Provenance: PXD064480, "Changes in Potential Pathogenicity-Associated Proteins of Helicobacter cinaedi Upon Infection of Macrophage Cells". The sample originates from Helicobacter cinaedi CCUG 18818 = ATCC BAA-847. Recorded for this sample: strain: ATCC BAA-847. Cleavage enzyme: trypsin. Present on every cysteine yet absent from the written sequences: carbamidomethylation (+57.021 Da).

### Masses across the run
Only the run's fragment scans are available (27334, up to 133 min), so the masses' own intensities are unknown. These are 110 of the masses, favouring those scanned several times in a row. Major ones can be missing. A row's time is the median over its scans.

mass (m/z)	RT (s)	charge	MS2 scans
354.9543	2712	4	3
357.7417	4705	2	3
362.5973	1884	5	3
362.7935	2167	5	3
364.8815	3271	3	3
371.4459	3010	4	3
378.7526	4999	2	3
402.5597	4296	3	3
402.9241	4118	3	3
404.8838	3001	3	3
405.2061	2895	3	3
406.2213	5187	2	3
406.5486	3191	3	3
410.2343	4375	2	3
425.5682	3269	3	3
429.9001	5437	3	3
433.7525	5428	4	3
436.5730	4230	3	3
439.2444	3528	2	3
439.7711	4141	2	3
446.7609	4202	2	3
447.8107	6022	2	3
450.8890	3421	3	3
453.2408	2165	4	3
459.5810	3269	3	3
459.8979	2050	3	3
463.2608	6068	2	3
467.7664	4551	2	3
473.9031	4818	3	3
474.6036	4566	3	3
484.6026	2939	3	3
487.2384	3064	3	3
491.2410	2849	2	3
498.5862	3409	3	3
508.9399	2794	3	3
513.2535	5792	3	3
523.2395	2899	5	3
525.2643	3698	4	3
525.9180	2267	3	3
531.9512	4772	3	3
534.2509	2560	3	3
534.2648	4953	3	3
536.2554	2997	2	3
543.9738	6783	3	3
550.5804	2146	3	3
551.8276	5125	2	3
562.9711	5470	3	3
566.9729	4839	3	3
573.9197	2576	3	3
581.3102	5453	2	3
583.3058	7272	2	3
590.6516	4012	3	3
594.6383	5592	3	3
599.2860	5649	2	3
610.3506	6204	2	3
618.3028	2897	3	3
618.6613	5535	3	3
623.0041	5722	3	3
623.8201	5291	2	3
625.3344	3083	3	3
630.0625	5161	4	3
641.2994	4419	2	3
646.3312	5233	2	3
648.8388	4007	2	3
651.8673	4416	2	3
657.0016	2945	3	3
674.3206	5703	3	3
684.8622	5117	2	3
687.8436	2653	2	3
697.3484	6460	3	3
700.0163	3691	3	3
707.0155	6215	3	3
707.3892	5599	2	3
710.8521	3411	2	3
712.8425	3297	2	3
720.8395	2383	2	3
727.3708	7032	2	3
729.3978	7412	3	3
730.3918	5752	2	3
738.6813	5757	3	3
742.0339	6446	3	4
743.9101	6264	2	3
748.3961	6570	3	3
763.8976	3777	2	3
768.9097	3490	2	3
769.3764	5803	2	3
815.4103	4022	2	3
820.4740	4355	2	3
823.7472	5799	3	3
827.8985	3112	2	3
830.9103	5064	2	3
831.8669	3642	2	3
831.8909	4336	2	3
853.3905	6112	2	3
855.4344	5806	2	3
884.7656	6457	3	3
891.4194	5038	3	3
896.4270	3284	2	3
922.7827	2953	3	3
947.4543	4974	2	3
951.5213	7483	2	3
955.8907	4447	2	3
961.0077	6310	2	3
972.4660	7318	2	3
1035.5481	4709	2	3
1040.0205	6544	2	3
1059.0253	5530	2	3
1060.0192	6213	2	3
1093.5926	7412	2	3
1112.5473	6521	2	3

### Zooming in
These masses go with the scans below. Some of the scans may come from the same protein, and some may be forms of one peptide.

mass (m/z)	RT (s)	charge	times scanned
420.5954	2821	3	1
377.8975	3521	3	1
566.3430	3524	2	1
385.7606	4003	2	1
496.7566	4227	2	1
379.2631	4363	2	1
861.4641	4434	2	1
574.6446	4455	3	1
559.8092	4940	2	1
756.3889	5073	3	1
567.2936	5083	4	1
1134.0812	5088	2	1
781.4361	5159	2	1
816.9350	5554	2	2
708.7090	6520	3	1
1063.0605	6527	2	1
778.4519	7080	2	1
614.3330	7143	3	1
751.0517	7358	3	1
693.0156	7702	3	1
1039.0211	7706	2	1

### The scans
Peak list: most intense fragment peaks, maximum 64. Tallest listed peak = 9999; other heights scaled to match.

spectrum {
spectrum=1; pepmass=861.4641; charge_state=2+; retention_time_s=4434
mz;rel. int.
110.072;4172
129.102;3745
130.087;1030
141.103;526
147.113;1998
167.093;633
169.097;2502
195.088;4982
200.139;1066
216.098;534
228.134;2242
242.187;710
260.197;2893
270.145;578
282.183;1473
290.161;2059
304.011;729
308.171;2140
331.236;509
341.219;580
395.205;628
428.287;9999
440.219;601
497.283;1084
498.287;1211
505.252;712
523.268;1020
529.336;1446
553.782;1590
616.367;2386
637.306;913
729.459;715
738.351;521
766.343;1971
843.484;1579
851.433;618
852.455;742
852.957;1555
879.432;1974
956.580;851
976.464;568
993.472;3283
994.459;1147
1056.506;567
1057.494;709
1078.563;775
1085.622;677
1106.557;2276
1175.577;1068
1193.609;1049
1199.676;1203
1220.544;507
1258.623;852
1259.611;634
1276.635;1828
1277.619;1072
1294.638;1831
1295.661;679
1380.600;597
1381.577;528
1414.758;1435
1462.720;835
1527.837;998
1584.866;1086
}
Call: HGLSQNELNISTPALK
Confidence in the match: almost certain, 99%
From: Lon protease (lon, A0AAI8ML68)
Assigned peaks:
m/z 428.287: y4
m/z 195.088: b2
m/z 110.072: immonium H
m/z 129.102: y1-H2O
m/z 993.472: b9
m/z 260.197: y2
m/z 169.097: internal PA
m/z 616.367: y6
m/z 1106.557: b10
m/z 228.134: internal LN
m/z 308.171: b3
m/z 290.161: b3-H2O
m/z 147.113: y1
m/z 879.432: b8
m/z 766.343: b7
m/z 1294.638: b12
m/z 1276.635: b12-H2O
m/z 553.782: b10++
m/z 843.484: y8
m/z 852.957: p-NH3++
m/z 282.183: internal PAL
m/z 529.336: y5
m/z 1414.758: y13
m/z 1199.676: y11
m/z 1584.866: y15
m/z 1277.619: b12-NH3
m/z 1175.577: b11-H2O
m/z 200.139: internal LN-CO
m/z 1193.609: b11
m/z 130.087: y1-NH3
m/z 523.268: b5
m/z 1527.837: y14
m/z 637.306: b6
m/z 956.580: y9
m/z 1462.720: b14
m/z 1078.563: a10
m/z 852.455: p-H2O++
m/z 729.459: y7
m/z 505.252: b5-H2O
m/z 242.187: y2-H2O
m/z 1085.622: y10
m/z 167.093: a2
m/z 395.205: b4
m/z 851.433: a8
m/z 440.219: b8++
m/z 341.219: internal LNI
m/z 270.145: internal TPA
m/z 216.098: internal SQ
m/z 141.103: internal PA-CO
m/z 738.351: a7
m/z 331.236: y3

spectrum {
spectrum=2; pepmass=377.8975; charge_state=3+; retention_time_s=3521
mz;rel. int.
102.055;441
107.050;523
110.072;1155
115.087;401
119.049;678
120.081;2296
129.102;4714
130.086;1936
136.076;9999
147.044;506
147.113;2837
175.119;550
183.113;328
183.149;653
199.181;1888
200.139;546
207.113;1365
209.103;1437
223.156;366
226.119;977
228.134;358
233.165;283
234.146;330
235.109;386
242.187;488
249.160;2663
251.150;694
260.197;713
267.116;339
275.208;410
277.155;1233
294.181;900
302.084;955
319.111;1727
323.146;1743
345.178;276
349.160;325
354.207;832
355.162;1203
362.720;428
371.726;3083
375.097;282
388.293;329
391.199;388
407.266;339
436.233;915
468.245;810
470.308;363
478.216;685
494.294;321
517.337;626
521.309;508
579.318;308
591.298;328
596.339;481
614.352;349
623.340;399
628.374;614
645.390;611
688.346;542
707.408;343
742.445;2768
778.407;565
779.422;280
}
Call: YLIPQELKK
Confidence in the match: almost certain, 99%
From: Lon protease (lon, A0AAI8ML68)
Assigned peaks:
m/z 136.076: immonium Y
m/z 129.102: y1-H2O
m/z 371.726: y6++
m/z 147.113: y1
m/z 742.445: y6
m/z 249.160: a2
m/z 130.086: y1-NH3
m/z 277.155: b2
m/z 355.162: internal PQE
m/z 226.119: internal PQ
m/z 468.245: internal IPQE
m/z 517.337: y4
m/z 645.390: y5
m/z 242.187: internal LK
m/z 596.339: internal PQELK
m/z 102.055: immonium E
m/z 362.720: y6-H2O++
m/z 275.208: y2
m/z 388.293: y3
Probable co-eluting peptide: AHNLAESFIK/3 at m/z 377.21, with b2 209.103, y2 260.197, b3 323.146, y3 407.266, b4 436.233, y4 494.294, y5 623.340

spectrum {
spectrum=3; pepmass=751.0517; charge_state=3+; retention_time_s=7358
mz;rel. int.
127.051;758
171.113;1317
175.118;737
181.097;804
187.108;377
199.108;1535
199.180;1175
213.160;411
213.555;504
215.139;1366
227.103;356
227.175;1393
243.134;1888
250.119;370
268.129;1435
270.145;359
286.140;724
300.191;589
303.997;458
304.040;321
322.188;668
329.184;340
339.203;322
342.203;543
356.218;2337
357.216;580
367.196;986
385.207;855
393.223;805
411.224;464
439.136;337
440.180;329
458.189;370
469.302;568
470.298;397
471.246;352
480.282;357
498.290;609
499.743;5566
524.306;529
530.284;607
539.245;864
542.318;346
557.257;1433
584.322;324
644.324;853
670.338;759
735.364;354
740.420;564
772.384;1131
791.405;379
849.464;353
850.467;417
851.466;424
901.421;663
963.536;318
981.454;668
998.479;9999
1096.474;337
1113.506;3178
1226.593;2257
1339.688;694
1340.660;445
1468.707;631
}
Call: GDPTSVLLEILDPEQNHAFR
Confidence in the match: almost certain, 99%
From: Lon protease (lon, A0AAI8ML68)
Assigned peaks:
m/z 998.479: y8
m/z 499.743: y8++
m/z 1113.506: y9
m/z 356.218: internal LLE
m/z 1226.593: y10
m/z 243.134: internal LE
m/z 199.108: internal PT
m/z 268.129: internal PTS-H2O
m/z 557.257: b6
m/z 227.175: internal LL
m/z 215.139: internal LE-CO
m/z 171.113: internal PT-CO
m/z 199.180: internal LL-CO
m/z 772.384: y6
m/z 539.245: b6-H2O
m/z 385.207: internal PTSV
m/z 644.324: y5
m/z 393.223: y3
m/z 181.097: internal PT-H2O
m/z 670.338: b7
m/z 175.118: y1
m/z 286.140: internal PTS
m/z 1339.688: y11
m/z 322.188: y2
m/z 981.454: y8-NH3
m/z 901.421: y7
m/z 1468.707: y12
m/z 498.290: internal PTSVL
m/z 530.284: y4
m/z 300.191: internal SVL
m/z 469.302: internal LLEI
m/z 342.203: internal ILD
m/z 213.160: internal VL
m/z 791.405: y13++
m/z 187.108: internal SV
m/z 458.189: b5
m/z 227.103: internal PE
m/z 471.246: internal EILD
m/z 1096.474: y9-NH3
m/z 440.180: b5-H2O

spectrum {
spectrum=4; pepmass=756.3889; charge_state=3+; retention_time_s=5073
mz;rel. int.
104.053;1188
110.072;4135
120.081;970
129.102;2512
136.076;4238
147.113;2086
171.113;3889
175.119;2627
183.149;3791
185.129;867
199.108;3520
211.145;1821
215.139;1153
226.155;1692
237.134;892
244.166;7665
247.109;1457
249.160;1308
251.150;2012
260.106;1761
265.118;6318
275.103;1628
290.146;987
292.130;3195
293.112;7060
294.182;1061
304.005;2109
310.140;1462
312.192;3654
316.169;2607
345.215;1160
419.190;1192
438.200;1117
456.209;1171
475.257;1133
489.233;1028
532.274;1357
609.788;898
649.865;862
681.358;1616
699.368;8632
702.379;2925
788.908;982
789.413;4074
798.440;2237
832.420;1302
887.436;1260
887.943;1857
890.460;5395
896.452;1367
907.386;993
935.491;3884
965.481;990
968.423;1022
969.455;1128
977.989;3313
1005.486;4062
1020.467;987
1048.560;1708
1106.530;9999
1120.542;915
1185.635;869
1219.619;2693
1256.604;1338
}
Call: TPIYQSYDIHLHVPEGATPK selected as M+1
Confidence in the match: almost certain, 99%
From: Lon protease (lon, A0AAI8ML68)
Assigned peaks:
m/z 699.368: y7
m/z 244.166: y2
m/z 136.076: immonium Y
m/z 110.072: immonium H
m/z 789.413: y14++ iso1
m/z 171.113: a2
m/z 935.491: y9
m/z 183.149: internal PI-CO
m/z 312.192: b3
m/z 199.108: b2
m/z 977.989: y17++
m/z 292.130: internal YQ
m/z 129.102: y1-H2O
m/z 798.440: y8
m/z 147.113: y1
m/z 251.150: internal IH
m/z 887.943: y16-NH3++
m/z 211.145: internal PI
m/z 1048.560: y10
m/z 226.155: y2-H2O
m/z 681.358: y7-H2O
m/z 896.452: y16++
m/z 832.420: y15++
m/z 887.436: y16-H2O++
m/z 456.209: internal PEGAT
m/z 345.215: y3
m/z 475.257: b4
m/z 294.182: b3-H2O
m/z 968.423: b8
m/z 788.908: y14++
m/z 609.788: b10++
m/z 237.134: internal HV
m/z 1185.635: y11
m/z 649.865: y12++

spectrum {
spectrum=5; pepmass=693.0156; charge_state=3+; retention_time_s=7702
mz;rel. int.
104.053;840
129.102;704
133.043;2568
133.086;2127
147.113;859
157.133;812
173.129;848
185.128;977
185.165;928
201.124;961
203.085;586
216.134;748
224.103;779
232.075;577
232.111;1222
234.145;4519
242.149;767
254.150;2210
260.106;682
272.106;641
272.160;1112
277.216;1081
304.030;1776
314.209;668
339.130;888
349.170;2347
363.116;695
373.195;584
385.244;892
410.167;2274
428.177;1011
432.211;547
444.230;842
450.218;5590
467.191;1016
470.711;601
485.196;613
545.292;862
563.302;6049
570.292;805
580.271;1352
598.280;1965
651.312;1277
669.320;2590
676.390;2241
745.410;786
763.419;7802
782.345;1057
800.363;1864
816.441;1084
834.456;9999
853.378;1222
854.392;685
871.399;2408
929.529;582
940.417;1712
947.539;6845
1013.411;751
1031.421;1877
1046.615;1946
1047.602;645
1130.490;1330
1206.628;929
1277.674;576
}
Call: DGPSAGIAMACVIASILTDSK
Confidence in the match: almost certain, 99%
From: Lon protease (lon, A0AAI8ML68)
Assigned peaks:
m/z 834.456: y8
m/z 763.419: y7
m/z 947.539: y9
m/z 563.302: y5
m/z 450.218: y4
m/z 234.145: y2
m/z 669.320: b8
m/z 133.043: immonium C(cam)
m/z 871.399: b10
m/z 349.170: y3
m/z 410.167: b5-H2O
m/z 676.390: y6
m/z 254.150: internal IAS-H2O
m/z 598.280: b7
m/z 1046.615: y10
m/z 1031.421: b11
m/z 800.363: b9
m/z 580.271: b7-H2O
m/z 1130.490: b12
m/z 651.312: b8-H2O
m/z 232.111: internal CV-CO
m/z 853.378: b10-H2O
m/z 272.160: internal IAS
m/z 816.441: y8-H2O
m/z 782.345: b9-H2O
m/z 467.191: b6-H2O
m/z 428.177: b5
m/z 185.128: internal IA
m/z 201.124: internal SI
m/z 1206.628: y11
m/z 385.244: internal IASI
m/z 339.130: b4-H2O
m/z 545.292: y5-H2O
m/z 147.113: y1
m/z 173.129: internal SI-CO
m/z 444.230: internal ACVI
m/z 104.053: immonium M
m/z 157.133: internal IA-CO
m/z 745.410: y7-H2O
m/z 242.149: internal AGI
m/z 1013.411: b11-H2O
m/z 216.134: y2-H2O
m/z 129.102: y1-H2O
m/z 363.116: internal MAC
m/z 260.106: internal CV
m/z 314.209: internal SIL
m/z 485.196: b6
m/z 203.085: internal AM
m/z 929.529: y9-H2O
m/z 232.075: internal AC
m/z 1277.674: y12
m/z 432.211: y4-H2O

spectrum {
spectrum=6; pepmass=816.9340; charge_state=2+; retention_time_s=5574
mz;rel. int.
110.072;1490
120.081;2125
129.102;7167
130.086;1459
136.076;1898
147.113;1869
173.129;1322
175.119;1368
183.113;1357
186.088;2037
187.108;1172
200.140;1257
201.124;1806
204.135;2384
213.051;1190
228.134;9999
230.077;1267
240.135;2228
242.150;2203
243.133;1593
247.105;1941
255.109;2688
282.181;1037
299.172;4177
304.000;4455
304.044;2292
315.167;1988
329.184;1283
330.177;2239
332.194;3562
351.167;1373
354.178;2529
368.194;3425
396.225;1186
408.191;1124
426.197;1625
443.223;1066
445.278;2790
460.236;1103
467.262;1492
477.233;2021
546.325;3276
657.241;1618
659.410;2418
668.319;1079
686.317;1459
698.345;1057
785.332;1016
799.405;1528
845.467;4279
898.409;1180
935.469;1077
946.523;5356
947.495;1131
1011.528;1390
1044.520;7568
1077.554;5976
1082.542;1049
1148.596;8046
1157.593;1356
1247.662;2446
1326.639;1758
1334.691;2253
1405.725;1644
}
Call: INASVAMTGELTLQGK
Confidence in the match: almost certain, 99%
From: Lon protease (lon, A0AAI8ML68)
Assigned peaks:
m/z 228.134: b2
m/z 1148.596: y11
m/z 129.102: y1-H2O
m/z 1077.554: y10
m/z 946.523: y9
m/z 845.467: y8
m/z 299.172: b3
m/z 332.194: y3
m/z 368.194: b4-H2O
m/z 546.325: y5
m/z 445.278: y4
m/z 1247.662: y12
m/z 659.410: y6
m/z 204.135: y2
m/z 1334.691: y13
m/z 242.150: internal LQ
m/z 186.088: internal NA
m/z 315.167: y3-NH3
m/z 147.113: y1
m/z 1405.725: y14
m/z 243.133: internal EL
m/z 467.262: b5-H2O
m/z 130.086: y1-NH3
m/z 329.184: internal ASVA
m/z 200.140: a2
m/z 187.108: y2-NH3

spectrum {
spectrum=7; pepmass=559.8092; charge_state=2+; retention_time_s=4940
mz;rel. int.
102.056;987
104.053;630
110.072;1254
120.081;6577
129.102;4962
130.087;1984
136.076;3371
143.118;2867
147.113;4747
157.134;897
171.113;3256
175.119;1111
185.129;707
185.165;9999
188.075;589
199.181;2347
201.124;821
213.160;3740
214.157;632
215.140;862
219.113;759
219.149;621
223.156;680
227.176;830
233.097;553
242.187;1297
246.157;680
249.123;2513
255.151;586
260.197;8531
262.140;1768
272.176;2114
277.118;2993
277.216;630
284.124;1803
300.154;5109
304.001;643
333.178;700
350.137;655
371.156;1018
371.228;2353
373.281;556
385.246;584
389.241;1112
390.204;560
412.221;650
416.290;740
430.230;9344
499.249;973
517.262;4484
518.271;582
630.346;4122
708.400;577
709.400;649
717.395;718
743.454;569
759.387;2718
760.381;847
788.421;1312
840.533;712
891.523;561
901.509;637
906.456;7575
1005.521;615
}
Call: IVFEISPADK
Confidence in the match: almost certain, 99%
From: Lon protease (lon, A0AAI8ML68)
Assigned peaks:
m/z 185.165: a2
m/z 430.230: y4
m/z 906.456: y8
m/z 120.081: immonium F
m/z 129.102: y1-H2O
m/z 147.113: y1
m/z 517.262: y5
m/z 630.346: y6
m/z 213.160: b2
m/z 277.118: internal FE
m/z 759.387: y7
m/z 249.123: internal FE-CO
m/z 130.087: y1-NH3
m/z 284.124: internal PAD
m/z 262.140: y2
m/z 371.156: internal SPAD
m/z 102.056: immonium E
m/z 499.249: y5-H2O
m/z 201.124: internal IS
m/z 333.178: y3
m/z 412.221: y4-H2O
m/z 1005.521: y9
m/z 390.204: internal FEI

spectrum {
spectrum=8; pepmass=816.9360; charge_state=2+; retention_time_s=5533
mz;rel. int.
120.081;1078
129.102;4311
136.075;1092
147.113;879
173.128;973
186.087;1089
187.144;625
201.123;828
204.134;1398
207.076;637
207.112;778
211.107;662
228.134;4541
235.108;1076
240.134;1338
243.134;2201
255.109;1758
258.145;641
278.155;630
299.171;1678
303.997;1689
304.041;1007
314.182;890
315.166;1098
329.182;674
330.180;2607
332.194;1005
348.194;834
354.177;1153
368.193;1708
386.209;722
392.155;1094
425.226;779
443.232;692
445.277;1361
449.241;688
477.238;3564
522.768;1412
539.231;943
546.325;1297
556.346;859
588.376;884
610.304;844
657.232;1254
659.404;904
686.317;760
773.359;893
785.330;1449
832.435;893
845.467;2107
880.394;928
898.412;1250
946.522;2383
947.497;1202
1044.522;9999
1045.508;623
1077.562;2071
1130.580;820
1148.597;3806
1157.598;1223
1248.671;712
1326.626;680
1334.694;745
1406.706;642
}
Same precursor as scan 6. Recurring here: that scan's y4, y5, y6, y8, y9, y10, y11 and y13.
Call: INASVAMTGELTLQGK
Confidence in the match: almost certain, 99%
From: Lon protease (lon, A0AAI8ML68)
Assigned peaks:
m/z 228.134: b2
m/z 129.102: y1-H2O
m/z 1148.597: y11
m/z 946.522: y9
m/z 845.467: y8
m/z 1077.562: y10
m/z 368.193: b4-H2O
m/z 299.171: b3
m/z 204.134: y2
m/z 445.277: y4
m/z 240.134: internal ASV-H2O
m/z 546.325: y5
m/z 315.166: y3-NH3
m/z 332.194: y3
m/z 659.404: y6
m/z 314.182: y3-H2O
m/z 147.113: y1
m/z 1130.580: y11-H2O
m/z 1334.694: y13
m/z 386.209: b4
m/z 329.182: internal ASVA
m/z 211.107: b2-NH3
m/z 258.145: internal ASV
Probable co-eluting peptide: FSIEIPDEDAEKIK/2 at m/z 817.42, with b2 235.108, b3 348.194, b4 477.238, y5 588.376, y7 832.435, y9 1044.522, y10 1157.598

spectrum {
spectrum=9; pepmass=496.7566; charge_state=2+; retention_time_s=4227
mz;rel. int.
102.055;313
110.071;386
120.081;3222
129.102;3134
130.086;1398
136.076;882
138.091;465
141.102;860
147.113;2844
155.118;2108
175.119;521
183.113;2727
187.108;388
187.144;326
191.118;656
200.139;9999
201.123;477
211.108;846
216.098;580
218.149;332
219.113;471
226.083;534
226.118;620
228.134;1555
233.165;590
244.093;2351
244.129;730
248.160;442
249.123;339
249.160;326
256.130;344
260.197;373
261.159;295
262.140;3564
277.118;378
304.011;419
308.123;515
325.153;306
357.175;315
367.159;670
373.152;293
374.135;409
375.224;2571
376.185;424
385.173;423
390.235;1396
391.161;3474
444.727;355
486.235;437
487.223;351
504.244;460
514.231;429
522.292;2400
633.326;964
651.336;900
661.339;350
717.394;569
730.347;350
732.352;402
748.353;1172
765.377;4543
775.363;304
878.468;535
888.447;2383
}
Call: NLNEFLDK
Confidence in the match: almost certain, 99%
From: Lon protease (lon, A0AAI8ML68)
Assigned peaks:
m/z 200.139: a2
m/z 765.377: y6
m/z 262.140: y2
m/z 391.161: internal NEF
m/z 120.081: immonium F
m/z 129.102: y1-H2O
m/z 147.113: y1
m/z 375.224: y3
m/z 522.292: y4
m/z 244.093: internal NE
m/z 228.134: b2
m/z 130.086: y1-NH3
m/z 748.353: y6-NH3
m/z 633.326: y5-H2O
m/z 651.336: y5
m/z 211.108: b2-NH3
m/z 244.129: y2-H2O
m/z 233.165: internal FL-CO
m/z 216.098: internal NE-CO
m/z 878.468: y7
m/z 226.083: internal NE-H2O
m/z 504.244: internal LNEF
m/z 376.185: internal FLD
m/z 277.118: internal EF
m/z 249.123: internal EF-CO
m/z 357.175: internal LNE
m/z 102.055: immonium E
m/z 325.153: b3-NH3
m/z 261.159: internal FL
m/z 373.152: internal NEF-H2O

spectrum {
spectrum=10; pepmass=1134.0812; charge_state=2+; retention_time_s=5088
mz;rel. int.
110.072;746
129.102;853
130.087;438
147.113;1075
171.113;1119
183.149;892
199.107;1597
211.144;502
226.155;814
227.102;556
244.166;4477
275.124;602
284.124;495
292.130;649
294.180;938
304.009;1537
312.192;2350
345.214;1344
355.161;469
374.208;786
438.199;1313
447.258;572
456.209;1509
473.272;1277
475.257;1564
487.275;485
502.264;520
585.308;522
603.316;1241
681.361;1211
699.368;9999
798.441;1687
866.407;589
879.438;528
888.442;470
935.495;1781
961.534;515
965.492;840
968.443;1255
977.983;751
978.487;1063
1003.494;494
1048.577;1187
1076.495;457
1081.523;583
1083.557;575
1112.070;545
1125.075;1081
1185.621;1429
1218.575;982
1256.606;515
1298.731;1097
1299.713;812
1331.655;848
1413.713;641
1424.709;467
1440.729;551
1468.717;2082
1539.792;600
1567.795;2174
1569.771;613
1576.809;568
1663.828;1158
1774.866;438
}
Call: TPIYQSYDIHLHVPEGATPK selected as M+1
Confidence in the match: almost certain, 99%
From: Lon protease (lon, A0AAI8ML68)
Assigned peaks:
m/z 699.368: y7
m/z 244.166: y2
m/z 312.192: b3
m/z 1567.795: b13
m/z 1468.717: b12
m/z 935.495: y9
m/z 798.441: y8
m/z 199.107: b2
m/z 475.257: b4
m/z 456.209: internal PEGAT
m/z 1185.621: y11
m/z 345.214: y3
m/z 473.272: y5
m/z 968.443: b8
m/z 603.316: b5
m/z 681.361: y7-H2O
m/z 1048.577: y10
m/z 1663.828: y15
m/z 171.113: a2
m/z 1298.731: y12
m/z 1125.075: p-NH3++
m/z 147.113: y1
m/z 978.487: y17++ iso1
m/z 1218.575: b10
m/z 294.180: b3-H2O
m/z 183.149: internal PI-CO
m/z 129.102: y1-H2O
m/z 1331.655: b11
m/z 226.155: y2-H2O
m/z 374.208: internal PIY
m/z 977.983: y17++
m/z 110.072: immonium H
m/z 292.130: internal YQ
m/z 1539.792: a13
m/z 1081.523: b9
m/z 447.258: a4
m/z 1576.809: y14
m/z 227.102: internal PE
m/z 1440.729: a12
m/z 585.308: b5-H2O
m/z 502.264: internal PIYQ
m/z 211.144: internal PI
m/z 284.124: internal PEG
m/z 1003.494: b18-NH3++
m/z 487.275: internal HLHV
m/z 888.442: b15-H2O++
m/z 355.161: internal PEGA
m/z 130.087: y1-NH3
m/z 1774.866: y16-NH3

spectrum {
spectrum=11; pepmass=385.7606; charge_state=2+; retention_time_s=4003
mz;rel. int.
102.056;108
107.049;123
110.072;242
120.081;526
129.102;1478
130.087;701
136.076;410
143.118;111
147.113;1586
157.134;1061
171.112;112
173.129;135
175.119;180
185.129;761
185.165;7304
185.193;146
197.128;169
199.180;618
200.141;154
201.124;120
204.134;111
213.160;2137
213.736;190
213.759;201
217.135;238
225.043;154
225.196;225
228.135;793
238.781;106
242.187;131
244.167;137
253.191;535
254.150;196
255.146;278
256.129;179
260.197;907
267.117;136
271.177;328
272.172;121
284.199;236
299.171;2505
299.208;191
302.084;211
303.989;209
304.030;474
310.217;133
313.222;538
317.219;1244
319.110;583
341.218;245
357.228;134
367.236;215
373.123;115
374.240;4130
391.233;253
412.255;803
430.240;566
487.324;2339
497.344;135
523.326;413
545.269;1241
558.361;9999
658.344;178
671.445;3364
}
Call: VLAIGGLK
Confidence in the match: almost certain, 99%
From: Lon protease (lon, A0AAI8ML68)
Assigned peaks:
m/z 558.361: y6
m/z 185.165: a2
m/z 374.240: y4
m/z 671.445: y7
m/z 299.171: internal AIGG
m/z 487.324: y5
m/z 213.160: b2
m/z 147.113: y1
m/z 129.102: y1-H2O
m/z 317.219: y3
m/z 157.134: internal LA-CO
m/z 260.197: y2
m/z 228.135: internal IGG
m/z 185.129: internal LA
m/z 130.087: y1-NH3
m/z 341.218: internal IGGL
m/z 284.199: b3
m/z 299.208: y3-H2O
m/z 244.167: y5++
m/z 242.187: y2-H2O
m/z 171.112: internal IG
m/z 143.118: internal IG-CO

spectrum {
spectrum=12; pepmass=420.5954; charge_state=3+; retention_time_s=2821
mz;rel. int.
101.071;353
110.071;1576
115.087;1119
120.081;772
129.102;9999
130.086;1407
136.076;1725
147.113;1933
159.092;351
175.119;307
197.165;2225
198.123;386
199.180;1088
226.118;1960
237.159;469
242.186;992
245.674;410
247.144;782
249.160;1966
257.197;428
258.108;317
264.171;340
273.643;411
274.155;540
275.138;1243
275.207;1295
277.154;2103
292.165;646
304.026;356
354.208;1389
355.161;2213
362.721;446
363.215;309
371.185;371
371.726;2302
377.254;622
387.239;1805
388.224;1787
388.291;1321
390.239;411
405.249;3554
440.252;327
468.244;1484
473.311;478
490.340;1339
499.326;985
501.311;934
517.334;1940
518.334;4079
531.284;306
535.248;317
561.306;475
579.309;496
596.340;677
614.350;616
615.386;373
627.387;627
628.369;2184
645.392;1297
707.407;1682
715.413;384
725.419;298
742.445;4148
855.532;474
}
Relative to scan 2, this peptide measures about 128.09 Da heavier. The peaks in common include scan 2's y1, y2, y3, y4, y5, y6 and y6++. Moved by the same mass: that scan's b2 to 405.249 (b3 here).
Call: KYLIPQELKK
Confidence in the match: almost certain, 99%
From: Lon protease (lon, A0AAI8ML68)
Assigned peaks:
m/z 129.102: y1-H2O
m/z 742.445: y6
m/z 518.334: b4
m/z 405.249: b3
m/z 371.726: y6++
m/z 355.161: internal PQE
m/z 628.369: y5-NH3
m/z 277.154: internal YL
m/z 249.160: internal YL-CO
m/z 226.118: internal PQ
m/z 517.334: y4
m/z 147.113: y1
m/z 387.239: b3-H2O
m/z 388.224: b3-NH3
m/z 136.076: immonium Y
m/z 468.244: internal IPQE
m/z 130.086: y1-NH3
m/z 490.340: a4
m/z 388.291: y3
m/z 645.392: y5
m/z 275.207: y2
m/z 275.138: b2-NH3
m/z 242.186: internal LK
m/z 499.326: y4-H2O
m/z 501.311: b4-NH3
m/z 596.340: internal PQELK
m/z 292.165: b2
m/z 627.387: y5-H2O
m/z 377.254: a3
m/z 274.155: b2-H2O
m/z 855.532: y7
m/z 362.721: y6-H2O++
m/z 257.197: y2-H2O
m/z 390.239: internal YLI
m/z 198.123: internal PQ-CO
m/z 615.386: b5
m/z 101.071: immonium Q
m/z 264.171: a2
m/z 258.108: internal QE
m/z 725.419: y6-NH3

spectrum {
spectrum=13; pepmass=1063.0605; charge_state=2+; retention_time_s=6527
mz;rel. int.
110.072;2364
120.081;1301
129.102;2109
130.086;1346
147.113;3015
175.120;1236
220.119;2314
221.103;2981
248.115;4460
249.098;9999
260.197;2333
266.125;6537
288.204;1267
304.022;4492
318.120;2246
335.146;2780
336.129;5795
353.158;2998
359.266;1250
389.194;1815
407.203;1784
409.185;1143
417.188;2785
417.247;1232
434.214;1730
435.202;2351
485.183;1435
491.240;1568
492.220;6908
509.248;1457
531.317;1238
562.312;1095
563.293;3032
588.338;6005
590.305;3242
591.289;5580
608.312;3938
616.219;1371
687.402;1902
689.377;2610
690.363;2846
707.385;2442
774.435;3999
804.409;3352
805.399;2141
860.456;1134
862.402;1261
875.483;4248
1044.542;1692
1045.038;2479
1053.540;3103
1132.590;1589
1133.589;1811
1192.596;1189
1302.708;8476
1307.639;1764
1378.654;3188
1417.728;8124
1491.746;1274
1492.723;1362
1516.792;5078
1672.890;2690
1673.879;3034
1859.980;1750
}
Call: QHSVGVVN(+0.98)GLAWTSVGGDVLK selected as M+1
Confidence in the match: highly likely, 90%
From: Lon protease (lon, A0AAI8ML68)
Assigned peaks:
m/z 249.098: b2-NH3
m/z 1302.708: y13
m/z 1417.728: y14
m/z 492.220: b5-NH3
m/z 266.125: b2
m/z 588.338: y6
m/z 336.129: b3-NH3
m/z 591.289: b6-NH3
m/z 1516.792: y15
m/z 248.115: b2-H2O
m/z 875.483: y9
m/z 774.435: y8
m/z 608.312: b6
m/z 804.409: b8-H2O
m/z 590.305: b6-H2O
m/z 1053.540: p-H2O++
m/z 147.113: y1
m/z 353.158: b3
m/z 690.363: b7-NH3
m/z 335.146: b3-H2O
m/z 1672.890: y17
m/z 689.377: b7-H2O
m/z 707.385: b7
m/z 110.072: immonium H
m/z 435.202: b4-NH3
m/z 260.197: y2
m/z 129.102: y1-H2O
m/z 687.402: y7
m/z 1133.589: y11 iso1
m/z 434.214: b4-H2O
m/z 1044.542: y10-NH3
m/z 1132.590: y11
m/z 491.240: b5-H2O
m/z 509.248: b5
m/z 130.086: y1-NH3
m/z 862.402: b9-NH3
m/z 359.266: y3
m/z 531.317: y5

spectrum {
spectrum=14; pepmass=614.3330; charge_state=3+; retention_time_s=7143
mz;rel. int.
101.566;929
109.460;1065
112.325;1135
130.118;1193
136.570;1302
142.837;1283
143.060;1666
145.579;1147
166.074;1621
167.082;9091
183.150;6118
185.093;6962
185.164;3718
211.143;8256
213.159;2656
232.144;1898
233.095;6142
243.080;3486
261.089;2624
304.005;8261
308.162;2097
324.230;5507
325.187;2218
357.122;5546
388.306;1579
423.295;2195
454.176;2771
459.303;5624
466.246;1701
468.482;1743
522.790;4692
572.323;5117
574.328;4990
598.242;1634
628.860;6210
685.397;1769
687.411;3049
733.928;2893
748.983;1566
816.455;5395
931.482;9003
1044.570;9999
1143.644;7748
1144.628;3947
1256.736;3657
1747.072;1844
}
Call: EMNPLIVLDEIDKVGR
Confidence in the match: almost certain, 99%
From: Lon protease (lon, A0AAI8ML68)
Assigned peaks:
m/z 1044.570: y9
m/z 931.482: y8
m/z 211.143: internal PL
m/z 1143.644: y10
m/z 628.860: y11++
m/z 233.095: a2
m/z 183.150: internal PL-CO
m/z 459.303: y4
m/z 357.122: b3-H2O
m/z 324.230: internal PLI
m/z 816.455: y7
m/z 572.323: y10++
m/z 574.328: y5
m/z 522.790: y9++
m/z 185.164: internal IV-CO
m/z 1256.736: y11
m/z 243.080: b2-H2O
m/z 687.411: y6
m/z 733.928: y13++
m/z 454.176: b4-H2O
m/z 213.159: internal IV
m/z 261.089: b2
m/z 325.187: internal NPL
m/z 423.295: internal PLIV
m/z 232.144: y2
m/z 685.397: y12++
m/z 466.246: y8++

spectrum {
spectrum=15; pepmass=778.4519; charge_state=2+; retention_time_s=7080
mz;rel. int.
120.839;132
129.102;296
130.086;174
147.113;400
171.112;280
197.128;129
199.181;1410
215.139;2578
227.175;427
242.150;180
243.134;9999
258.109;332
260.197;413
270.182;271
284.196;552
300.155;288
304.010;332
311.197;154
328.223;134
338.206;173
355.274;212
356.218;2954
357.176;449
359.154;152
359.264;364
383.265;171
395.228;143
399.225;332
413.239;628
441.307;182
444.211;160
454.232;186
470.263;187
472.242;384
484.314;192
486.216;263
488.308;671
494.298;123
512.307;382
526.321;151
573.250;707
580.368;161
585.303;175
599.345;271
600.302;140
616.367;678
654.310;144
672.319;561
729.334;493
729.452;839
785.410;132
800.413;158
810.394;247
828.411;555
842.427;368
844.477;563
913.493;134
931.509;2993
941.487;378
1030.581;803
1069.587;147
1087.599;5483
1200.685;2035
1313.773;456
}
Call: LEIIGVSDIQEVLK
Confidence in the match: almost certain, 99%
From: Lon protease (lon, A0AAI8ML68)
Assigned peaks:
m/z 243.134: b2
m/z 1087.599: y10
m/z 931.509: y8
m/z 356.218: b3
m/z 215.139: a2
m/z 1200.685: y11
m/z 199.181: internal II-CO
m/z 729.452: y6
m/z 1030.581: y9
m/z 616.367: y5
m/z 488.308: y4
m/z 413.239: internal EIIG
m/z 844.477: y7
m/z 284.196: internal IIG
m/z 1313.773: y12
m/z 357.176: internal DIQ
m/z 227.175: internal II
m/z 260.197: y2
m/z 147.113: y1
m/z 359.264: y3
m/z 258.109: internal QE
m/z 129.102: y1-H2O
m/z 171.112: internal IG
m/z 599.345: y5-NH3
m/z 270.182: internal IGV
m/z 486.216: internal DIQE
m/z 470.263: internal IQEV
m/z 242.150: internal IQ
m/z 130.086: y1-NH3
m/z 338.206: b3-H2O
m/z 383.265: internal IIGV
m/z 444.211: internal SDIQ
m/z 359.154: internal GVSD
m/z 526.321: b5
m/z 1069.587: y10-H2O
m/z 328.223: a3
m/z 913.493: y8-H2O

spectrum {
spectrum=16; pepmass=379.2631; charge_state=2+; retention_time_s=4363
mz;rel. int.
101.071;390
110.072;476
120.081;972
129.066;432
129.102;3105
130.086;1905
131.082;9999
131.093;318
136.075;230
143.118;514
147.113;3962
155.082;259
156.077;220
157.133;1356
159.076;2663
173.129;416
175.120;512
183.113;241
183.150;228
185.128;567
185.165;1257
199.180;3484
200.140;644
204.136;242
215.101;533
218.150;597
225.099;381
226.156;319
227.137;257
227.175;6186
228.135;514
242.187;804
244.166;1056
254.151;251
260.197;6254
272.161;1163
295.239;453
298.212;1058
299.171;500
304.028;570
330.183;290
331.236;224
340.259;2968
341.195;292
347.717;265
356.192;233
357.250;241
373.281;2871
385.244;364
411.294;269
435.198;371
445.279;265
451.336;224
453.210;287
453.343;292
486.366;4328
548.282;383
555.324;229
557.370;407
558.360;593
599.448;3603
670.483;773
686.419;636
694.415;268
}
Call: SAILILK
Confidence in the match: almost certain, 99%
From: Lon protease (lon, A0AAI8ML68)
Assigned peaks:
m/z 131.082: a2
m/z 260.197: y2
m/z 227.175: internal IL
m/z 486.366: y4
m/z 147.113: y1
m/z 599.448: y5
m/z 199.180: internal IL-CO
m/z 129.102: y1-H2O
m/z 340.259: internal ILI
m/z 373.281: y3
m/z 159.076: b2
m/z 130.086: y1-NH3
m/z 157.133: internal AI-CO
m/z 272.161: b3
m/z 298.212: internal AIL
m/z 244.166: a3
m/z 242.187: y2-H2O
m/z 670.483: y6
m/z 185.128: internal AI
m/z 385.244: b4
m/z 453.343: internal ILIL
m/z 411.294: internal AILI
m/z 254.151: b3-H2O
m/z 357.250: a4

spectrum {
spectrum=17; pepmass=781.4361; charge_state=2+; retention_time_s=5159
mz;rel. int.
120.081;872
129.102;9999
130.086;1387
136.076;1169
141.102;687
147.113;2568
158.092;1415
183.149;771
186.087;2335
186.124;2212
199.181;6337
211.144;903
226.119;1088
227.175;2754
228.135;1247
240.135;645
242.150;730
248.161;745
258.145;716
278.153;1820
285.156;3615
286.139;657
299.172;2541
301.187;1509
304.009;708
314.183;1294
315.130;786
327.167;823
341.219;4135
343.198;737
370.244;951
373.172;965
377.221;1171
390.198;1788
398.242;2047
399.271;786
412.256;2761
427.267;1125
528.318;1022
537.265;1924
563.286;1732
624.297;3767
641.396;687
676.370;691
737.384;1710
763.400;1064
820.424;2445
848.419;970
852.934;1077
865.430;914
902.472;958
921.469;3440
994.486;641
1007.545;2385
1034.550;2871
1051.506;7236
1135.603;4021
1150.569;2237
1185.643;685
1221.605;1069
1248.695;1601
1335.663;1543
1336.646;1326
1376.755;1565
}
Call: GKGALTLTGSLGEVMK
Confidence in the match: almost certain, 99%
From: Lon protease (lon, A0AAI8ML68)
Assigned peaks:
m/z 129.102: y1-H2O
m/z 1135.603: y11
m/z 921.469: y9
m/z 1034.550: y10
m/z 147.113: y1
m/z 820.424: y8
m/z 186.124: b2
m/z 278.153: y2
m/z 563.286: y5
m/z 1248.695: y12
m/z 1376.755: y14
m/z 130.086: y1-NH3
m/z 314.183: b4
m/z 377.221: y3
m/z 427.267: b5
m/z 226.119: b3-NH3
m/z 763.400: y7
m/z 528.318: b6
m/z 370.244: internal KGAL
m/z 399.271: a5
m/z 343.198: internal GALT
m/z 242.150: internal GAL
m/z 258.145: internal GSL
m/z 676.370: y6
m/z 641.396: b7
m/z 1185.643: b13
m/z 286.139: internal GEV
m/z 240.135: internal GSL-H2O
Probable co-eluting peptide: IINAVGEQLSFNEK/2 at m/z 781.42, with b2 227.175, b3 341.219, y3 390.198, b4 412.256, y4 537.265, y5 624.297, y6 737.384, y8 994.486, y9 1051.506, y10 1150.569, y11 1221.605

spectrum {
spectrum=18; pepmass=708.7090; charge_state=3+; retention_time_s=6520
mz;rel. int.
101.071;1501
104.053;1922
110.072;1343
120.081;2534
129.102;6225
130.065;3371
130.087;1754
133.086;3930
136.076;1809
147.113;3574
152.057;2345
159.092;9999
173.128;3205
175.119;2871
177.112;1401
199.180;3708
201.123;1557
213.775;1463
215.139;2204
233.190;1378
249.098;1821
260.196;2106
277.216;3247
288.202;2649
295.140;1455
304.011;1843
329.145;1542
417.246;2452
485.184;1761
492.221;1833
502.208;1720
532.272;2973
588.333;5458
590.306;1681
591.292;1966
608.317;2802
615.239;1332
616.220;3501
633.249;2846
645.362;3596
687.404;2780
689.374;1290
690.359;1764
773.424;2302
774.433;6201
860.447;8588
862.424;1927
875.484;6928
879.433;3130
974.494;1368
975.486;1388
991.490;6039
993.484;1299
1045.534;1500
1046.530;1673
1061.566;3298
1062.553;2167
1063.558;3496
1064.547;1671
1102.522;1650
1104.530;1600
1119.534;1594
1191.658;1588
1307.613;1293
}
Call: QHSVGVVN(+0.98)GLAWTSVGGDVLK
Confidence in the match: highly likely, 90%
From: Lon protease (lon, A0AAI8ML68)
Assigned peaks:
m/z 159.092: immonium W
m/z 875.484: y9
m/z 129.102: y1-H2O
m/z 774.433: y8
m/z 588.333: y6
m/z 147.113: y1
m/z 1063.558: b11
m/z 1061.566: y10
m/z 879.433: b9
m/z 608.317: b6
m/z 687.404: y7
m/z 1062.553: p++
m/z 260.196: y2
m/z 591.292: b6-NH3
m/z 492.221: b5-NH3
m/z 249.098: b2-NH3
m/z 690.359: b7-NH3
m/z 130.087: y1-NH3
m/z 590.306: b6-H2O
m/z 1046.530: b11-NH3
m/z 329.145: internal VGGD
m/z 101.071: a1
m/z 1045.534: b11-H2O
m/z 975.486: b10-NH3
m/z 974.494: b10-H2O
m/z 110.072: immonium H
m/z 689.374: b7-H2O

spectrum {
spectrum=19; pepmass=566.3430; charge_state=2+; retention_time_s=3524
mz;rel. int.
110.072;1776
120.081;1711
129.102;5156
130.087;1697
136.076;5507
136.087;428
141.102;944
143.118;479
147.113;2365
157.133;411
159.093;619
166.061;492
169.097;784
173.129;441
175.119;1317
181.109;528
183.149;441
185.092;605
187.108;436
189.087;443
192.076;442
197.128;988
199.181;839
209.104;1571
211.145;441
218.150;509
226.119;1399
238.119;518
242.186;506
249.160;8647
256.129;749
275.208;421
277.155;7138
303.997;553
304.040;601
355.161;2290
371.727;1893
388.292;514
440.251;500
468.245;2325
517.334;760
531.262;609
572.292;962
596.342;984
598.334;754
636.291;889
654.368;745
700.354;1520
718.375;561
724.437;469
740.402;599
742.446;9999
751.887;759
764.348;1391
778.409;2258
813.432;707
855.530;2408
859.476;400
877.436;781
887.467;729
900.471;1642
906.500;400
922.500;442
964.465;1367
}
Same neutral mass as scan 2, in a different charge state and at about the same time. The peaks in common include scan 2's b2, y1, y2, y3, y4, y6 and y6++.
Call: YLIPQELKK
Confidence in the match: almost certain, 99%
From: Lon protease (lon, A0AAI8ML68)
Assigned peaks:
m/z 742.446: y6
m/z 249.160: a2
m/z 277.155: b2
m/z 136.076: immonium Y
m/z 129.102: y1-H2O
m/z 855.530: y7
m/z 147.113: y1
m/z 468.245: internal IPQE
m/z 355.161: internal PQE
m/z 371.727: y6++
m/z 130.087: y1-NH3
m/z 226.119: internal PQ
m/z 596.342: internal PQELK
m/z 517.334: y4
m/z 388.292: y3
m/z 242.186: internal LK
m/z 724.437: y6-H2O
m/z 183.149: internal IP-CO
m/z 211.145: internal IP
m/z 275.208: y2
Probable co-eluting peptide: APSIQWM(+15.99)QR/2 at m/z 566.78, with b2 169.097, y1 175.119, b3 256.129, y4 636.291, y5 764.348, y6 877.436, y7 964.465

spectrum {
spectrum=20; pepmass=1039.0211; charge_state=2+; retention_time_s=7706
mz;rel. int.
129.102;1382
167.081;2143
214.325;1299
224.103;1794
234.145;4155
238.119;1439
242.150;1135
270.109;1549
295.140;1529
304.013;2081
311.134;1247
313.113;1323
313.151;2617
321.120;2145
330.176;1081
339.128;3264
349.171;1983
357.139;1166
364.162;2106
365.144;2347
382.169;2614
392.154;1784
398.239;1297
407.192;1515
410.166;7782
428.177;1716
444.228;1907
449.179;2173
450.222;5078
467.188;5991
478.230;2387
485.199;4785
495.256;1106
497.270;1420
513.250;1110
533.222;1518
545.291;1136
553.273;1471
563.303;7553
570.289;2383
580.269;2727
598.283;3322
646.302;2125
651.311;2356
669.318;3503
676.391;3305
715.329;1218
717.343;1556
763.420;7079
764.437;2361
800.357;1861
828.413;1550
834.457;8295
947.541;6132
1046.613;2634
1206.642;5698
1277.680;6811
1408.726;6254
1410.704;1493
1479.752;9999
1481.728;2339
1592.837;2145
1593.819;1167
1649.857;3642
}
The same neutral mass as scan 5, in a different charge state and at about the same time. The peaks in common include that scan's y5, y6, y7, y8, y9, y10, y11 and y12.
Call: DGPSAGIAMACVIASILTDSK
Confidence in the match: almost certain, 99%
From: Lon protease (lon, A0AAI8ML68)
Assigned peaks:
m/z 1479.752: y14
m/z 834.457: y8
m/z 410.166: b5-H2O
m/z 563.303: y5
m/z 763.420: y7
m/z 1277.680: y12
m/z 1408.726: y13
m/z 947.541: y9
m/z 467.188: b6-H2O
m/z 1206.642: y11
m/z 450.222: y4
m/z 485.199: b6
m/z 234.145: y2
m/z 1649.857: y16
m/z 669.318: b8
m/z 598.283: b7
m/z 676.391: y6
m/z 339.128: b4-H2O
m/z 580.269: b7-H2O
m/z 1046.613: y10
m/z 313.151: internal GPSA
m/z 570.289: a7
m/z 651.311: b8-H2O
m/z 1592.837: y15
m/z 349.171: y3
m/z 444.228: internal ACVI
m/z 800.357: b9
m/z 428.177: b5
m/z 270.109: b3
m/z 497.270: internal PSAGIA
m/z 129.102: y1-H2O
m/z 357.139: b4
m/z 545.291: y5-H2O
m/z 242.150: internal AGI

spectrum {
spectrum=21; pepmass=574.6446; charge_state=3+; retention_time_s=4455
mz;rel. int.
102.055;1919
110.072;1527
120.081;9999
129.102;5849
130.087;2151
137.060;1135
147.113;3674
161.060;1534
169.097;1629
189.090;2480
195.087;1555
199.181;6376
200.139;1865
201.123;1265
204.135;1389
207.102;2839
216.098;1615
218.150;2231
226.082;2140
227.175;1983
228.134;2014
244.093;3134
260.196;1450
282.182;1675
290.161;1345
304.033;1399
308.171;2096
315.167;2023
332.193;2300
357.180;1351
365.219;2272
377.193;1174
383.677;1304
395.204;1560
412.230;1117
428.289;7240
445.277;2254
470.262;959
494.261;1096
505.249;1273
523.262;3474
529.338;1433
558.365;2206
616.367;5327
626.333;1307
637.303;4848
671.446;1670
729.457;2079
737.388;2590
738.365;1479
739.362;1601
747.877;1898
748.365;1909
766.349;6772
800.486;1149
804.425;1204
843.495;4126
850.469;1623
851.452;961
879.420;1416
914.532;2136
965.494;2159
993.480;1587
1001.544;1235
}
Same neutral mass as scan 1, at another charge and at about the same time. The peaks in common include scan 1's b9, y1, y2, y4, y5, y6, y7 and y8.
Call: HGLSQNELNISTPALK
Confidence in the match: almost certain, 99%
From: Lon protease (lon, A0AAI8ML68)
Assigned peaks:
m/z 428.289: y4
m/z 766.349: b7
m/z 129.102: y1-H2O
m/z 616.367: y6
m/z 637.303: b6
m/z 843.495: y8
m/z 147.113: y1
m/z 523.262: b5
m/z 130.087: y1-NH3
m/z 308.171: b3
m/z 729.457: y7
m/z 315.167: internal NIS
m/z 102.055: immonium E
m/z 282.182: internal PAL
m/z 993.480: b9
m/z 395.204: b4
m/z 195.087: b2
m/z 110.072: immonium H
m/z 260.196: y2
m/z 529.338: y5
m/z 357.180: internal NEL
m/z 290.161: b3-H2O
m/z 383.677: b7++
m/z 505.249: b5-H2O
m/z 377.193: b4-H2O
m/z 470.262: internal ELNI
Probable co-eluting peptide: FSNELLIQGK/2 at m/z 574.82, with y2 204.135, y3 332.193, y4 445.277, y5 558.365, y6 671.446, y7 800.486, y8 914.532

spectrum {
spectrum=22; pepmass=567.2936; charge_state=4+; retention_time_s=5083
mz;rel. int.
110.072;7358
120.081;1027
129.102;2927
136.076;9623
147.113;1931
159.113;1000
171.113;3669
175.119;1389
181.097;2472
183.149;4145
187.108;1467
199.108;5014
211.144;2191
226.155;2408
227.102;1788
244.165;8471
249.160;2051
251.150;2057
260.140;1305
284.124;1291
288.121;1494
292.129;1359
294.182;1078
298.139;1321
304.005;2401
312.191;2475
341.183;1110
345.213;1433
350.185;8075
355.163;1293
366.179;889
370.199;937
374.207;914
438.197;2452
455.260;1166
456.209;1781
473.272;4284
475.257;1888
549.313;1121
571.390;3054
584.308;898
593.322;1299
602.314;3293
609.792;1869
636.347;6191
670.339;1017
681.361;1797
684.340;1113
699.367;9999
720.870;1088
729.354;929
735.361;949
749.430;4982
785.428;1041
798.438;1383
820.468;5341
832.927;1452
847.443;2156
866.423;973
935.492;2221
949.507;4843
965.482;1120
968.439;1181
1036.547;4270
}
Call: TPIYQSYDIHLHVPEGATPK
Confidence in the match: almost certain, 99%
From: Lon protease (lon, A0AAI8ML68)
Assigned peaks:
m/z 699.367: y7
m/z 136.076: immonium Y
m/z 244.165: y2
m/z 350.185: y7++
m/z 110.072: immonium H
m/z 199.108: b2
m/z 473.272: y5
m/z 183.149: internal PI-CO
m/z 171.113: a2
m/z 602.314: y6
m/z 129.102: y1-H2O
m/z 312.191: b3
m/z 181.097: b2-H2O
m/z 226.155: y2-H2O
m/z 935.492: y9
m/z 211.144: internal PI
m/z 251.150: internal IH
m/z 147.113: y1
m/z 475.257: b4
m/z 609.792: b10++
m/z 681.361: y7-H2O
m/z 227.102: internal PE
m/z 456.209: internal PEGAT
m/z 832.927: b14++
m/z 345.213: y3
m/z 798.438: y8
m/z 292.129: internal YQ
m/z 593.322: y11++
m/z 355.163: internal PEGA
m/z 284.124: internal PEG
m/z 968.439: b8
m/z 455.260: y5-H2O
m/z 341.183: y7-H2O++
m/z 294.182: b3-H2O
m/z 374.207: internal PIY
m/z 584.308: y6-H2O
m/z 366.179: internal DIH

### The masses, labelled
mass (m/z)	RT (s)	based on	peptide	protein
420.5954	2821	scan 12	KYLIPQELKK	lon
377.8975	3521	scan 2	YLIPQELKK	lon
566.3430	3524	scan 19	YLIPQELKK	lon
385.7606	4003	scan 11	VLAIGGLK	lon
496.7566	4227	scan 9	NLNEFLDK	lon
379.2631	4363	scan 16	SAILILK	lon
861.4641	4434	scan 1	HGLSQNELNISTPALK	lon
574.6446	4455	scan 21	HGLSQNELNISTPALK	lon
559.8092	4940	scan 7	IVFEISPADK	lon
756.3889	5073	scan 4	TPIYQSYDIHLHVPEGATPK selected as M+1	lon
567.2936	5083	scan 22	TPIYQSYDIHLHVPEGATPK	lon
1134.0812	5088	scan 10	TPIYQSYDIHLHVPEGATPK selected as M+1	lon
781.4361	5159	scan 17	GKGALTLTGSLGEVMK	lon
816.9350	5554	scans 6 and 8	INASVAMTGELTLQGK	lon
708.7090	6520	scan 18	QHSVGVVN(+0.98)GLAWTSVGGDVLK	lon
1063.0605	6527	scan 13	QHSVGVVN(+0.98)GLAWTSVGGDVLK selected as M+1	lon
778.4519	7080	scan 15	LEIIGVSDIQEVLK	lon
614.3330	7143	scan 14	EMNPLIVLDEIDKVGR	lon
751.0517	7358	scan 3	GDPTSVLLEILDPEQNHAFR	lon
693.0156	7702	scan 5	DGPSAGIAMACVIASILTDSK	lon
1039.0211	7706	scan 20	DGPSAGIAMACVIASILTDSK	lon

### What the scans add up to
- Scans 1, 2, 3, 4, 5, 6, 7, 8, 9, 10, 11, 12, 13, 14, 15, 16, 17, 18, 19, 20, 21 and 22: 15 peptides of Lon protease (lon, A0AAI8ML68). These scans cover residues 433-448, 452-471, 523-548, 574-580, 591-629, 637-652, 684-748 and 784-797 of its 802 residues.